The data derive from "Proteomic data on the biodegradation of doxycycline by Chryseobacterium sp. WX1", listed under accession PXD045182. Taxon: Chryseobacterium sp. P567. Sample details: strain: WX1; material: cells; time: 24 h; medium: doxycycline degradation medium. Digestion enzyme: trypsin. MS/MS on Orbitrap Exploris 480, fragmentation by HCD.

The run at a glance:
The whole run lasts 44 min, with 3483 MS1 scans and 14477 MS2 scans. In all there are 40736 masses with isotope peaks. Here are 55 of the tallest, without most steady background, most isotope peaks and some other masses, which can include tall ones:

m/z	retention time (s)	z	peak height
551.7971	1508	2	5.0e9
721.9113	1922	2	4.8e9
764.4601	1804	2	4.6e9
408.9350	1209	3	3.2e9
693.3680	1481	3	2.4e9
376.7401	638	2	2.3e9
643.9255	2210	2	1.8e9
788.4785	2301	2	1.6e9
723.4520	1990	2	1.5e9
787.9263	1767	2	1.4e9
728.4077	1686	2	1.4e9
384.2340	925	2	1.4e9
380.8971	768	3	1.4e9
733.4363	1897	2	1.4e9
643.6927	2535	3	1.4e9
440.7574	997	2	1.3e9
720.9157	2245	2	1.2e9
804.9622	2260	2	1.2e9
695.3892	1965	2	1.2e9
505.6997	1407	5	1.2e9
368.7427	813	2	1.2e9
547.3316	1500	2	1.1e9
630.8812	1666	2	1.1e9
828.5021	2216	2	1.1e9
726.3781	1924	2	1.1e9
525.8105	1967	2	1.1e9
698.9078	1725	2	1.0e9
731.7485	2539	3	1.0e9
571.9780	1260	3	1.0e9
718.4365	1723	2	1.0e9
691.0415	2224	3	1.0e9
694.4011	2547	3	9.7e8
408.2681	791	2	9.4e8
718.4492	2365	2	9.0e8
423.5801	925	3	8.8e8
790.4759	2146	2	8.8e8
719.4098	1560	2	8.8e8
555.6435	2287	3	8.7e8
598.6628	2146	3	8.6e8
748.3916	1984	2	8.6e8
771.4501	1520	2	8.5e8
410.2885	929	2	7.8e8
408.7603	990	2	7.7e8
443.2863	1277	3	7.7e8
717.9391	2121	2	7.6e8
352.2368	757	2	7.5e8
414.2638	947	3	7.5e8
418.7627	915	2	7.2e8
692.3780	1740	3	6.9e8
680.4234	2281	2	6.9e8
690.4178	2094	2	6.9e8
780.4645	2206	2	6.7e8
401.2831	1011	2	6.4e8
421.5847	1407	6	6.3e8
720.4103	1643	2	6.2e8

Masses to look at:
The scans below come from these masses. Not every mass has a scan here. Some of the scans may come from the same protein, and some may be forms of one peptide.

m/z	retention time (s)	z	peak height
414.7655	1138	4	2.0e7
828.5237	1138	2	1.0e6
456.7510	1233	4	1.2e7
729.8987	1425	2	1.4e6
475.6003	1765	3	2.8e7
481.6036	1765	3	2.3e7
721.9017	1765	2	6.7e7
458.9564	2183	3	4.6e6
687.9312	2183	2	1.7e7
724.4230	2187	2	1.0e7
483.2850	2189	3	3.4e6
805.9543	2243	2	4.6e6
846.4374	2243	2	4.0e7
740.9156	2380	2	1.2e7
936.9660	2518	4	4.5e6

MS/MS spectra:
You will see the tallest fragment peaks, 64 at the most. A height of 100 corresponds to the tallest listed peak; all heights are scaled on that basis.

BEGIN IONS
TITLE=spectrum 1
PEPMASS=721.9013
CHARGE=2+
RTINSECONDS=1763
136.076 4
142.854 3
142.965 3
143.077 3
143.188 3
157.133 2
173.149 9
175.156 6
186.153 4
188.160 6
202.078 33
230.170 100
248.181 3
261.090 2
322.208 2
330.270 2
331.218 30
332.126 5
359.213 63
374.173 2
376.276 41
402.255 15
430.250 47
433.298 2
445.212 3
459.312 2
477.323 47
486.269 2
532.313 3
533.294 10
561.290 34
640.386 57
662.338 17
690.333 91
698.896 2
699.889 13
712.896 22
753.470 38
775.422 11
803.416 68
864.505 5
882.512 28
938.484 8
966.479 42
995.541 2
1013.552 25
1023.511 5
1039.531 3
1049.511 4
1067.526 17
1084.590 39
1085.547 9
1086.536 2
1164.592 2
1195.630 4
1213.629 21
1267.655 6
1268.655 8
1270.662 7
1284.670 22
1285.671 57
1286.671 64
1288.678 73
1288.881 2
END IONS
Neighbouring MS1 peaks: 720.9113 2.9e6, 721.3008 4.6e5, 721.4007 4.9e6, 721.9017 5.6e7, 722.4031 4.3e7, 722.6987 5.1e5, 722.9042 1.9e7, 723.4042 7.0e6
Fragment assignments:
ion	m/z
y(1) +K(tmt)	376.276
y(2) +T	477.323
y(3) +Y	640.386
y(4) +L	753.470
y(5) +E	882.512
y(6) +M	1013.552
y(7) +A	1084.590
b(1) +(tmt)-E	359.213
b(2) +A	430.250
b(3) +M	561.290
b(4) +E	690.333
b(5) +L	803.416
b(6) +Y	966.479
b(7) +T	1067.526
y(2)-H2O	459.312
y(5)-H2O	864.505
y(6)-H2O	995.541
b(7)-H2O	1049.511
a(1)	331.218
a(2)	402.255
a(3)	533.294
a(4)	662.338
a(5)	775.422
a(6)	938.484
a(7)	1039.531
parent-H2O^2+	712.896
internal-ME	261.090
internal-AME	332.126
internal-MEL	374.173
internal-AMEL	445.212
imm. Y	136.076
intact tag	230.170
Best hit: (tmt)-EAMELYTK(tmt) (confidence 0.99)
Protein: VOC family protein (EU348_09785, A0A411DMD6, Chryseobacterium indologenes)

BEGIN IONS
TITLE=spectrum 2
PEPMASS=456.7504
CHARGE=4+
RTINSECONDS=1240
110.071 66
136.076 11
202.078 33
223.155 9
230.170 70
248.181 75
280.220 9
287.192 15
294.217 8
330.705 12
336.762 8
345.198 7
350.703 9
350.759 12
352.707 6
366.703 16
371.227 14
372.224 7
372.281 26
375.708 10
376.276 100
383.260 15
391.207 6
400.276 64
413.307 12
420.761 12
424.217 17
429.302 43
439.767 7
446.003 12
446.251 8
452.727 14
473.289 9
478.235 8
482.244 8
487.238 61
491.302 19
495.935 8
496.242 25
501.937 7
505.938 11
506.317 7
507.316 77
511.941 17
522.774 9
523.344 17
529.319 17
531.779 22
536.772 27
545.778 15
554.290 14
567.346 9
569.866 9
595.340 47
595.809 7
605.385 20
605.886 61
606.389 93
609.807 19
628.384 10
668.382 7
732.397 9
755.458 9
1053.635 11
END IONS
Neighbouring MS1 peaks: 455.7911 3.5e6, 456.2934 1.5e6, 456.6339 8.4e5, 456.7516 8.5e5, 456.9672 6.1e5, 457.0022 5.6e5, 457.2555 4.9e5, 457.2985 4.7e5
Fragment assignments:
ion	m/z
y(1) +K(tmt)	376.276
y(2) +M	507.316
y(3) +V	606.389
b(1) +(tmt)-D	345.198
b(3) +LH	595.340
b(4) +H	732.397
b(4)^2+	366.703
b(5)^2+ +N(deam)	424.217
b(6)^2+ +G	452.727
b(7)^2+ +S	496.242
b(8)^2+ +V	545.778
b(9)^2+ +Q	609.807
b(7)-H2O^2+	487.238
b(8)-H2O^2+	536.772
a(3)	567.346
imm. H	110.071
intact tag	230.170
Best hit: (tmt)-DLHHN(deam)GSVQVMK(tmt) (confidence 0.99)
Protein: Carbon-nitrogen hydrolase (EU348_09445, A0A411DM01, Chryseobacterium indologenes)

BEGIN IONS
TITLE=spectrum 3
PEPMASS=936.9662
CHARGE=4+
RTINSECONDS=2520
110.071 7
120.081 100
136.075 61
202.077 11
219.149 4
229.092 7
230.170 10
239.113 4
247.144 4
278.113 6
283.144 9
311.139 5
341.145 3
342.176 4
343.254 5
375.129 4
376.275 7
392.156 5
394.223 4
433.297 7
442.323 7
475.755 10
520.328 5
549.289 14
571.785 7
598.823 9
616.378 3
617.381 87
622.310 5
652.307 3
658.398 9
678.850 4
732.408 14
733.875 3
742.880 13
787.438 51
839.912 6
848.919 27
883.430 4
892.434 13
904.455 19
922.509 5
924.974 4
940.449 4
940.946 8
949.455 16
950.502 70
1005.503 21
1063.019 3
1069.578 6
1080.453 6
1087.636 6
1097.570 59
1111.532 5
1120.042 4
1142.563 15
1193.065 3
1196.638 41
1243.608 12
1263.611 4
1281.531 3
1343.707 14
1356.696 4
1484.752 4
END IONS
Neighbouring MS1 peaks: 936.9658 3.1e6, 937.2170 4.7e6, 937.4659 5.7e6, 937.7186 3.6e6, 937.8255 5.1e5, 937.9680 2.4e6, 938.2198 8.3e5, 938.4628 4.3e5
Fragment assignments:
ion	m/z
y(1) +K(tmt)	376.275
y(2) +G	433.297
y(3) +S	520.328
y(4) +P	617.381
y(5) +D	732.408
y(7) +GD	904.455
y(8) +T	1005.503
y(9) +H	1142.563
y(9)^2+	571.785
y(10) +T	1243.608
y(10)^2+	622.310
y(11) +L	1356.696
y(11)^2+	678.850
y(13) +GA	1484.752
y(13)^2+	742.880
y(15)^2+ +PD	848.919
y(16)^2+ +S	892.434
y(17)^2+ +N	949.455
y(19)^2+ +NL	1063.019
y(20)^2+ +N	1120.042
y(23)^3+ +VFY	883.430
b(1) +(tmt)-L	343.254
b(2) +V	442.323
b(4) +SE	658.398
b(5) +E	787.438
b(6) +Y	950.502
b(7) +F	1097.570
b(8) +V	1196.638
b(9) +F	1343.707
y(13)-H2O^2+	733.875
y(15)-H2O^2+	839.912
y(17)-H2O^2+	940.449
y(17)-NH3^2+	940.946
y(20)-NH3^2+	1111.532
y(21)-NH3^2+	1193.065
a(6)	922.509
a(7)	1069.578
internal-FV-CO	219.149
internal-NN	229.092
internal-TH	239.113
internal-FV	247.144
internal-YN	278.113
internal-YF-CO	283.144
internal-YF	311.139
internal-PDGA	341.145
internal-NNL	342.176
internal-YNN	392.156
imm. H	110.071
imm. F	120.081
imm. Y	136.075
intact tag	230.170
Best hit: (tmt)-LVSEEYFVFYNNLNSPDGALTHTGDDPSGK(tmt) (confidence 0.99)
Protein: a variant or close relative of TerD family protein (EG352_10740, A0A1Z3W430, Chryseobacterium indologenes)

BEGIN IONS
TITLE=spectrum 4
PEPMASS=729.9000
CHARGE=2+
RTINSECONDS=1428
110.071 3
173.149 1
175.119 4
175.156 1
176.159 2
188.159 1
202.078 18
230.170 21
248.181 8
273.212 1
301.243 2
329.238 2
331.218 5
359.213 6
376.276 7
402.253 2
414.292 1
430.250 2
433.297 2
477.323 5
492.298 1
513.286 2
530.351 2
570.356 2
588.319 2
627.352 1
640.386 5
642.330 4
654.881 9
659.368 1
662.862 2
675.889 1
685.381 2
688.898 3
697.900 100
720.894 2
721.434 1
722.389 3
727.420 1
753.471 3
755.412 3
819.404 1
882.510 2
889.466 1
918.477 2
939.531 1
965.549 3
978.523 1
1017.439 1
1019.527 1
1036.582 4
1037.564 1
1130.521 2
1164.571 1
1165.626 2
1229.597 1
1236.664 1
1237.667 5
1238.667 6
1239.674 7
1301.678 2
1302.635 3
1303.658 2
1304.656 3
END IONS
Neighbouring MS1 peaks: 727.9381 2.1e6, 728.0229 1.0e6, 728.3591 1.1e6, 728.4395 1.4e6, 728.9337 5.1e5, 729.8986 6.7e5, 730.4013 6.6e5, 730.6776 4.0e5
Against scan 1, the neutral mass is about 16.00 Da heavier. Recurring here: scan 1's b(1), b(2), y(1), y(2), y(3), y(4) and y(5). Shifted by that mass: scan 1's b(5) to 819.404.
Fragment assignments:
ion	m/z
y(1) +K(tmt)	376.276
y(2) +T	477.323
y(3) +Y	640.386
y(4) +L	753.471
y(5) +E	882.510
b(1) +(tmt)-E	359.213
b(2) +A	430.250
b(5) +M(ox)EL	819.404
y(6)-CH4SO	965.549
y(7)-CH4SO	1036.582
b(3)-CH4SO	513.286
b(4)-CH4SO	642.330
b(5)-CH4SO	755.412
b(6)-CH4SO	918.477
b(7)-CH4SO	1019.527
a(1)	331.218
a(2)	402.253
parent-CH4SO^2+	697.900
parent-H2O^2+	720.894
intact tag	230.170
Best hit: (tmt)-EAM(ox)ELYTK(tmt) (confidence 0.90)
Protein: VOC family protein (EU348_09785, A0A411DMD6, Chryseobacterium indologenes)

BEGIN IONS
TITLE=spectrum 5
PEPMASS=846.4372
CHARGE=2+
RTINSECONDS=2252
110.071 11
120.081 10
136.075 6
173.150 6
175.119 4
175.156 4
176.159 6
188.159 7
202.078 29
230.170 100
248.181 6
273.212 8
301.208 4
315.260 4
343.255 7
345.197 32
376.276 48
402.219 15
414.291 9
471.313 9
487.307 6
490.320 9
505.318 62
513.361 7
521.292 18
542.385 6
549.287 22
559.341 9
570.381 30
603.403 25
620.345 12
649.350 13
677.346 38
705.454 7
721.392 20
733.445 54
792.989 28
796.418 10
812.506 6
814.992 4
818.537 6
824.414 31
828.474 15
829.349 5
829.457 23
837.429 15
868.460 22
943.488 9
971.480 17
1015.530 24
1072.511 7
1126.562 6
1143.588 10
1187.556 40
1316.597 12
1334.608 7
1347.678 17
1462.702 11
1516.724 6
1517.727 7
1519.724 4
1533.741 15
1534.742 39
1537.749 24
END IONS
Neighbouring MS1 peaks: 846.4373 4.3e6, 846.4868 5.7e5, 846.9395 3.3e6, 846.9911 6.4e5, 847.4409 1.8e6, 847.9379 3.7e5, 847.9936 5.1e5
Fragment assignments:
ion	m/z
y(1) +K(tmt)	376.276
y(2) +E	505.318
y(3) +D	620.345
y(4) +T	721.392
y(5) +F	868.460
y(6) +F	1015.530
y(7) +Q	1143.588
y(9) +GF	1347.678
b(1) +(tmt)-N(deam)	345.197
b(2) +G	402.219
b(3) +F	549.287
b(4) +Q	677.346
b(5) +F	824.414
b(6) +F	971.480
b(8) +TD	1187.556
b(9) +E	1316.597
y(2)-H2O	487.307
y(7)-NH3	1126.562
a(3)	521.292
a(4)	649.350
a(5)	796.418
a(6)	943.488
parent-H2O^2+	837.429
imm. F	120.081
intact tag	230.170
Best hit: (tmt)-N(deam)GFQFFTDEK(tmt) (confidence 0.99)
Protein: 6-phosphogluconolactonase (pgl, A0A411DHE2, Chryseobacterium indologenes)

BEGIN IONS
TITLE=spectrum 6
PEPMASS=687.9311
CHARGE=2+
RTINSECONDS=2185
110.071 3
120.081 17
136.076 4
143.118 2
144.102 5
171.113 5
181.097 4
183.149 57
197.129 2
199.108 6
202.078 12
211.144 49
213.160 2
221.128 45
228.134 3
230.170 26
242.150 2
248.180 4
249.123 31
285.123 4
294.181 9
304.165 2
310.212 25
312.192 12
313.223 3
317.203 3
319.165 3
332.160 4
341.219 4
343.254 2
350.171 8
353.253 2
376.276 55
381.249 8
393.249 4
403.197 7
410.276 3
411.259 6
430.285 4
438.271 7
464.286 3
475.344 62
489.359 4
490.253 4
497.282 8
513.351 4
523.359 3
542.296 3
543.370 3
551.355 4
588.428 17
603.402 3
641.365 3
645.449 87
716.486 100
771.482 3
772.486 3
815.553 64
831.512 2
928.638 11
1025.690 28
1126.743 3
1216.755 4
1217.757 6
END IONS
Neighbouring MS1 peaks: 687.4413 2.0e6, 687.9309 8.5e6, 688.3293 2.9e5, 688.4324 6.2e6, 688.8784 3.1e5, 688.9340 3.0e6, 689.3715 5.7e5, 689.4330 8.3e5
Fragment assignments:
ion	m/z
y(1) +K(tmt)	376.276
y(2) +V	475.344
y(3) +I	588.428
y(4) +G	645.449
y(5) +A	716.486
y(6) +V	815.553
y(7) +I	928.638
y(8) +P	1025.690
y(8)^2+	513.351
y(9) +T	1126.743
b(2) +TF	249.123
b(3) +T	350.171
b(3)-H2O	332.160
b(5)-H2O	542.296
b(6)-H2O	641.365
a(2)	221.128
internal-VA-CO	143.118
internal-VA	171.113
internal-TP-H2O	181.097
internal-PI-CO	183.149
internal-TP	199.108
internal-PI	211.144
internal-IV	213.160
internal-VAG	228.134
internal-AGI	242.150
internal-TPI-H2O	294.181
internal-PIV	310.212
internal-TPI	312.192
internal-IVAG	341.219
internal-PIVA	381.249
internal-TPIV	411.259
internal-PIVAG	438.271
internal-PIVAGI	551.355
imm. F	120.081
intact tag	230.170
Best hit: TFTPIVAGIVK(tmt) (confidence 0.99)
Protein: DedA family protein (EG352_21800, A0A3G5Z624, Chryseobacterium indologenes)

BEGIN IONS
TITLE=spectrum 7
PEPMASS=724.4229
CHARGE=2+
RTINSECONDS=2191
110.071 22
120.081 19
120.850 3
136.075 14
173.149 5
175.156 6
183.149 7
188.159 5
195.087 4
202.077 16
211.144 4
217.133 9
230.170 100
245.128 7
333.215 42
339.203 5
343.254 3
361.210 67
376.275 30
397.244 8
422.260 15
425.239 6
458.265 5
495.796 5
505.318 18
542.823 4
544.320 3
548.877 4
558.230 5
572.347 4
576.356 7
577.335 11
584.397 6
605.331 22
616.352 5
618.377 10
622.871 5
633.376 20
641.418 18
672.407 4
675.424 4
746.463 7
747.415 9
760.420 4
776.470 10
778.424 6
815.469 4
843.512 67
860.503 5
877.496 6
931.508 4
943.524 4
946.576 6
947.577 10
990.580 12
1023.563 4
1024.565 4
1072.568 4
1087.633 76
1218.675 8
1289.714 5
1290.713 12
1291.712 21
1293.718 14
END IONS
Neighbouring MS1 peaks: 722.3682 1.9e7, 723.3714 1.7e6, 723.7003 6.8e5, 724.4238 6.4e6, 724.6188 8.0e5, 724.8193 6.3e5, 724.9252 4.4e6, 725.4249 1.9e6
Fragment assignments:
ion	m/z
y(1) +K(tmt)	376.275
y(2) +E	505.318
y(3) +Q	633.376
y(4) +L	746.463
y(5) +P	843.512
y(5)^2+	422.260
y(6) +F	990.580
y(6)^2+	495.796
y(7) +P	1087.633
y(7)^2+	544.320
b(1) +(tmt)-M	361.210
b(2) +P	458.265
b(3) +F	605.331
b(5) +PL	815.469
b(6) +Q	943.524
b(7) +E	1072.568
y(3)-NH3	616.352
a(1)	333.215
a(3)	577.335
internal-PL-CO	183.149
internal-PL	211.144
internal-PF-CO	217.133
internal-PF	245.128
internal-PLQ	339.203
imm. F	120.081
intact tag	230.170
Best hit: (tmt)-MPFPLQEK(tmt) (confidence 0.99)
Protein: PorT family protein (EU348_09140, A0A411DLV0, Chryseobacterium indologenes)

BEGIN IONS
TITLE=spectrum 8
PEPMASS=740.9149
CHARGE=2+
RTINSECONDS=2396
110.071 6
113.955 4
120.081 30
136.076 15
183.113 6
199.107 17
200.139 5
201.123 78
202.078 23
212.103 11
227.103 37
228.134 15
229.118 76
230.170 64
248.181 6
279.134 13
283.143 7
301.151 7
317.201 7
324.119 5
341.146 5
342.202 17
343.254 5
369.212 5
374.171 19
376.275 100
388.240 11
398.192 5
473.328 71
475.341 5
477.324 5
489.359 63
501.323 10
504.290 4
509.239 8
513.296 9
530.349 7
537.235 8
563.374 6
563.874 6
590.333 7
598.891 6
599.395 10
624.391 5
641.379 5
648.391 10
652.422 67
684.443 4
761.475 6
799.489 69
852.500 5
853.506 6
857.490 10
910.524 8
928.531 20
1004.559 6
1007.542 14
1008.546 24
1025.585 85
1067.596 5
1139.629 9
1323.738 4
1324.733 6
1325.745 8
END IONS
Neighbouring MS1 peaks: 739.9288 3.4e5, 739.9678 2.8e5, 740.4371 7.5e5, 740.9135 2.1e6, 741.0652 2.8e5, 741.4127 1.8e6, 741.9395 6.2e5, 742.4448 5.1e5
Fragment assignments:
ion	m/z
y(1) +K(tmt)	376.275
y(2) +I	489.359
y(3) +Y	652.422
y(4) +F	799.489
y(5) +E	928.531
y(6) +P	1025.585
y(6)^2+	513.296
y(7) +N	1139.629
b(2) +DL	229.118
b(3) +L	342.202
y(5)-H2O	910.524
y(6)-H2O^2+	504.290
a(2)	201.123
internal-PE-CO	199.107
internal-LN-CO	200.139
internal-NP	212.103
internal-PE	227.103
internal-LN	228.134
internal-NPE	341.146
internal-PEF	374.171
internal-PEFY	537.235
imm. F	120.081
imm. Y	136.076
intact tag	230.170
Best hit: DLLNPEFYIK(tmt) (confidence 0.99)
Protein: DedA family protein (EG352_21800, A0A3G5Z624, Chryseobacterium indologenes)

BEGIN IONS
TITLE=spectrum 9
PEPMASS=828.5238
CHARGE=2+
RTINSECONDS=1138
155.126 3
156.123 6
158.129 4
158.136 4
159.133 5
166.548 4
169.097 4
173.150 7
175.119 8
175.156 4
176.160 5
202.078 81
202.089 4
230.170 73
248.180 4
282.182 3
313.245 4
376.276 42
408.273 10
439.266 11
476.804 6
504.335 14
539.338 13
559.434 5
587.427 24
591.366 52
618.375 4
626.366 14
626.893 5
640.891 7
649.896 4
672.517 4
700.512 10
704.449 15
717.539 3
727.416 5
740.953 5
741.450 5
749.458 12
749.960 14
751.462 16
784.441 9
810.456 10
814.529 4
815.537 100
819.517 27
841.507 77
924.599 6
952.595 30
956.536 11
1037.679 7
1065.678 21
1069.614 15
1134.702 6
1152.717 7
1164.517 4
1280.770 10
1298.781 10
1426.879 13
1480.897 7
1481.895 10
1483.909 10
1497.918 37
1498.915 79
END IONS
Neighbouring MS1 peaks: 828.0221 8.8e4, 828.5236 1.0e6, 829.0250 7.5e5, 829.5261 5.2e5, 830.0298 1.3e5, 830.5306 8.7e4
Fragment assignments:
ion	m/z
y(1) +K(tmt)	376.276
y(2) +Q	504.335
y(3) +S	591.366
y(4) +I	704.449
y(5) +H	841.507
y(6) +D	956.536
y(7) +L	1069.614
b(1) +(tmt)-K(tmt)	587.427
b(2) +L	700.512
b(3) +D	815.537
b(4) +H	952.595
b(4)^2+	476.804
b(5) +I	1065.678
b(6) +S	1152.717
b(7) +Q	1280.770
b(7)^2+	640.891
b(6)-H2O	1134.702
a(1)	559.434
a(2)	672.517
a(4)	924.599
a(5)	1037.679
parent-H2O^2+	819.517
intact tag	230.170
Best hit: (tmt)-K(tmt)LDHISQK(tmt) (confidence 0.99)
Protein: Leucyl aminopeptidase family protein (EU348_07515, A0A411DL26, Chryseobacterium indologenes)

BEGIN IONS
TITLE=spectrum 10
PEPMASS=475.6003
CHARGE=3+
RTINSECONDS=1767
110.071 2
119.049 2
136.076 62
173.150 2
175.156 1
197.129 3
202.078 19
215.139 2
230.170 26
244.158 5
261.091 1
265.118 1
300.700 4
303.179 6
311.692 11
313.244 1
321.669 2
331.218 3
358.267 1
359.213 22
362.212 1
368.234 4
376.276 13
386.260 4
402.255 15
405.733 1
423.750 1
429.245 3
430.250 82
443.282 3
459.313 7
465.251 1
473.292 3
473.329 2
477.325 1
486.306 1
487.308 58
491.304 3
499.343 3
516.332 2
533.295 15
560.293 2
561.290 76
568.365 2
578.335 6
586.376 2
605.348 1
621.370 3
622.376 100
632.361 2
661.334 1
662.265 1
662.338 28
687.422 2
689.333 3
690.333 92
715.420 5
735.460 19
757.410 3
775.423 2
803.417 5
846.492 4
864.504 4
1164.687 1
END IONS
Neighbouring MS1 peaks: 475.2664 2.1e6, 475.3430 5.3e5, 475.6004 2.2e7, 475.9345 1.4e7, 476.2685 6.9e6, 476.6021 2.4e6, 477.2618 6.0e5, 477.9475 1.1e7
Against scan 1, the neutral mass is about 18.01 Da lighter. The peaks in common include that scan's b(1), b(2), b(3), b(4), b(5) and y(1). Shifted by that mass: scan 1's y(2) to 459.313, y(3) to 622.376, y(4) to 735.460, y(5) to 864.504.
Fragment assignments:
ion	m/z
y(1) +K(tmt)	376.276
y(2) +T(-h2o)	459.313
y(3) +Y	622.376
y(3)^2+	311.692
y(4) +L	735.460
y(4)^2+	368.234
y(5) +E	864.504
b(1) +(tmt)-E	359.213
b(2) +A	430.250
b(3) +M	561.290
b(4) +E	690.333
b(5) +L	803.417
y(1)-H2O	358.267
y(3)-NH3	605.348
y(3)-NH3^2+	303.179
y(5)-H2O	846.492
y(5)-H2O^2+	423.750
a(1)	331.218
a(2)	402.255
a(3)	533.295
a(4)	662.338
a(5)	775.423
internal-ME	261.091
imm. Y	136.076
intact tag	230.170
Best hit: (tmt)-EAMELYT(-h2o)K(tmt) (confidence 0.85)
Protein: VOC family protein (EU348_09785, A0A411DMD6, Chryseobacterium indologenes)

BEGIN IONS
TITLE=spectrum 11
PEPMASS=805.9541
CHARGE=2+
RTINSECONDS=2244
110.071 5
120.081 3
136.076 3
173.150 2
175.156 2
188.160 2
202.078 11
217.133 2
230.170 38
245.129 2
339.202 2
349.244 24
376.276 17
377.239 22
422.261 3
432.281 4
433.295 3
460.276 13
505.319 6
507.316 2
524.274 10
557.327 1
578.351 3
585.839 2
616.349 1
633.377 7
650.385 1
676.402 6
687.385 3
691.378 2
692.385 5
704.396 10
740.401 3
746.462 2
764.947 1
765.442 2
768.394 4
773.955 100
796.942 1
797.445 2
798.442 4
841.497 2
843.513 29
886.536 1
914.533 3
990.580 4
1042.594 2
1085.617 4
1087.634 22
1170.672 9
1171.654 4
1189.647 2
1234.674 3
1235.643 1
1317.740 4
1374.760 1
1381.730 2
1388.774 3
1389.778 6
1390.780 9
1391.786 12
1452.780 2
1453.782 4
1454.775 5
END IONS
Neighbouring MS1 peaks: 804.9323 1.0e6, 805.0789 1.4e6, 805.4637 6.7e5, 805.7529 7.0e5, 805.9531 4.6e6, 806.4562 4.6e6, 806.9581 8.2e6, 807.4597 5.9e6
Relative to scan 7, the neutral mass is about 163.06 Da heavier. Recurring here: that scan's y(1), y(2), y(3), y(4), y(5), y(5)^2+, y(6) and y(7). Moved by the same mass: scan 7's b(1) to 524.274 (b(2) here), b(3) to 768.394 (b(4) here), b(7) to 1235.643 (b(8) here).
Fragment assignments:
ion	m/z
y(1) +K(tmt)	376.276
y(2) +E	505.319
y(3) +Q	633.377
y(4) +L	746.462
y(5) +P	843.513
y(5)^2+	422.261
y(6) +F	990.580
y(7) +P	1087.634
y(8) +M(ox)	1234.674
b(1) +(tmt)-F	377.239
b(2) +M(ox)	524.274
b(4) +PF	768.394
b(8)	1235.643
y(3)-NH3	616.349
y(8)-CH4SO	1170.672
b(2)-CH4SO	460.276
b(3)-CH4SO	557.327
b(4)-CH4SO	704.396
b(6)-CH4SO	914.533
b(7)-CH4SO	1042.594
a(1)	349.244
a(4)	740.401
parent-CH4SO^2+	773.955
parent-H2O^2+	796.942
parent-NH3^2+	797.445
internal-PLQ	339.202
imm. F	120.081
intact tag	230.170
Best hit: (tmt)-FM(ox)PFPLQEK(tmt) (confidence 0.99)
Protein: PorT family protein (EU348_09140, A0A411DLV0, Chryseobacterium indologenes)

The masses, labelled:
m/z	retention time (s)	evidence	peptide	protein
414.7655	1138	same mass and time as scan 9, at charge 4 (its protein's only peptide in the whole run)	(tmt)-K(tmt)LDHISQK(tmt)	Leucyl aminopeptidase family protein (A0A411DL26) (rests on one peptide)
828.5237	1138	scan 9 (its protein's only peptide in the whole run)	(tmt)-K(tmt)LDHISQK(tmt)	Leucyl aminopeptidase family protein (A0A411DL26) (rests on one peptide)
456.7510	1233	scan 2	(tmt)-DLHHN(deam)GSVQVMK(tmt)	Carbon-nitrogen hydrolase (A0A411DM01)
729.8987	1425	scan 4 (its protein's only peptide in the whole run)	(tmt)-EAM(ox)ELYTK(tmt)	VOC family protein (A0A411DMD6) (rests on one peptide)
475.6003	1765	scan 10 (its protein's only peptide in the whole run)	(tmt)-EAMELYT(-h2o)K(tmt)	VOC family protein (A0A411DMD6) (rests on one peptide)
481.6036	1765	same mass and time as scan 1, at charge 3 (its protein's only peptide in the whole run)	(tmt)-EAMELYTK(tmt)	VOC family protein (A0A411DMD6) (rests on one peptide)
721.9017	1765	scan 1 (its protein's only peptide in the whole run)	(tmt)-EAMELYTK(tmt)	VOC family protein (A0A411DMD6) (rests on one peptide)
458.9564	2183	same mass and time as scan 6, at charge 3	TFTPIVAGIVK(tmt)	DedA family protein (A0A3G5Z624)
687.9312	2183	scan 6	TFTPIVAGIVK(tmt)	DedA family protein (A0A3G5Z624)
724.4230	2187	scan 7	(tmt)-MPFPLQEK(tmt)	PorT family protein (A0A411DLV0)
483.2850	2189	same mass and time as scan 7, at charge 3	(tmt)-MPFPLQEK(tmt)	PorT family protein (A0A411DLV0)
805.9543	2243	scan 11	(tmt)-FM(ox)PFPLQEK(tmt)	PorT family protein (A0A411DLV0)
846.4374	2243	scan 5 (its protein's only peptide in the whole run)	(tmt)-N(deam)GFQFFTDEK(tmt)	pgl (rests on one peptide)
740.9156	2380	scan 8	DLLNPEFYIK(tmt)	DedA family protein (A0A3G5Z624)
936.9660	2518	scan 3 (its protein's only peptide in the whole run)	(tmt)-LVSEEYFVFYNNLNSPDGALTHTGDDPSGK(tmt)	a variant or close relative of TerD family protein (A0A1Z3W430) (rests on one peptide)

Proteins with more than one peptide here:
- Scans 6 and 8: 2 peptides of DedA family protein (EG352_21800, A0A3G5Z624, Chryseobacterium indologenes). These scans cover residues 9-18 and 141-151 of its 232 residues.
- Scans 7 and 11: 2 peptides of PorT family protein (EU348_09140, A0A411DLV0, Chryseobacterium indologenes). These scans cover residues 128-136 of its 260 residues.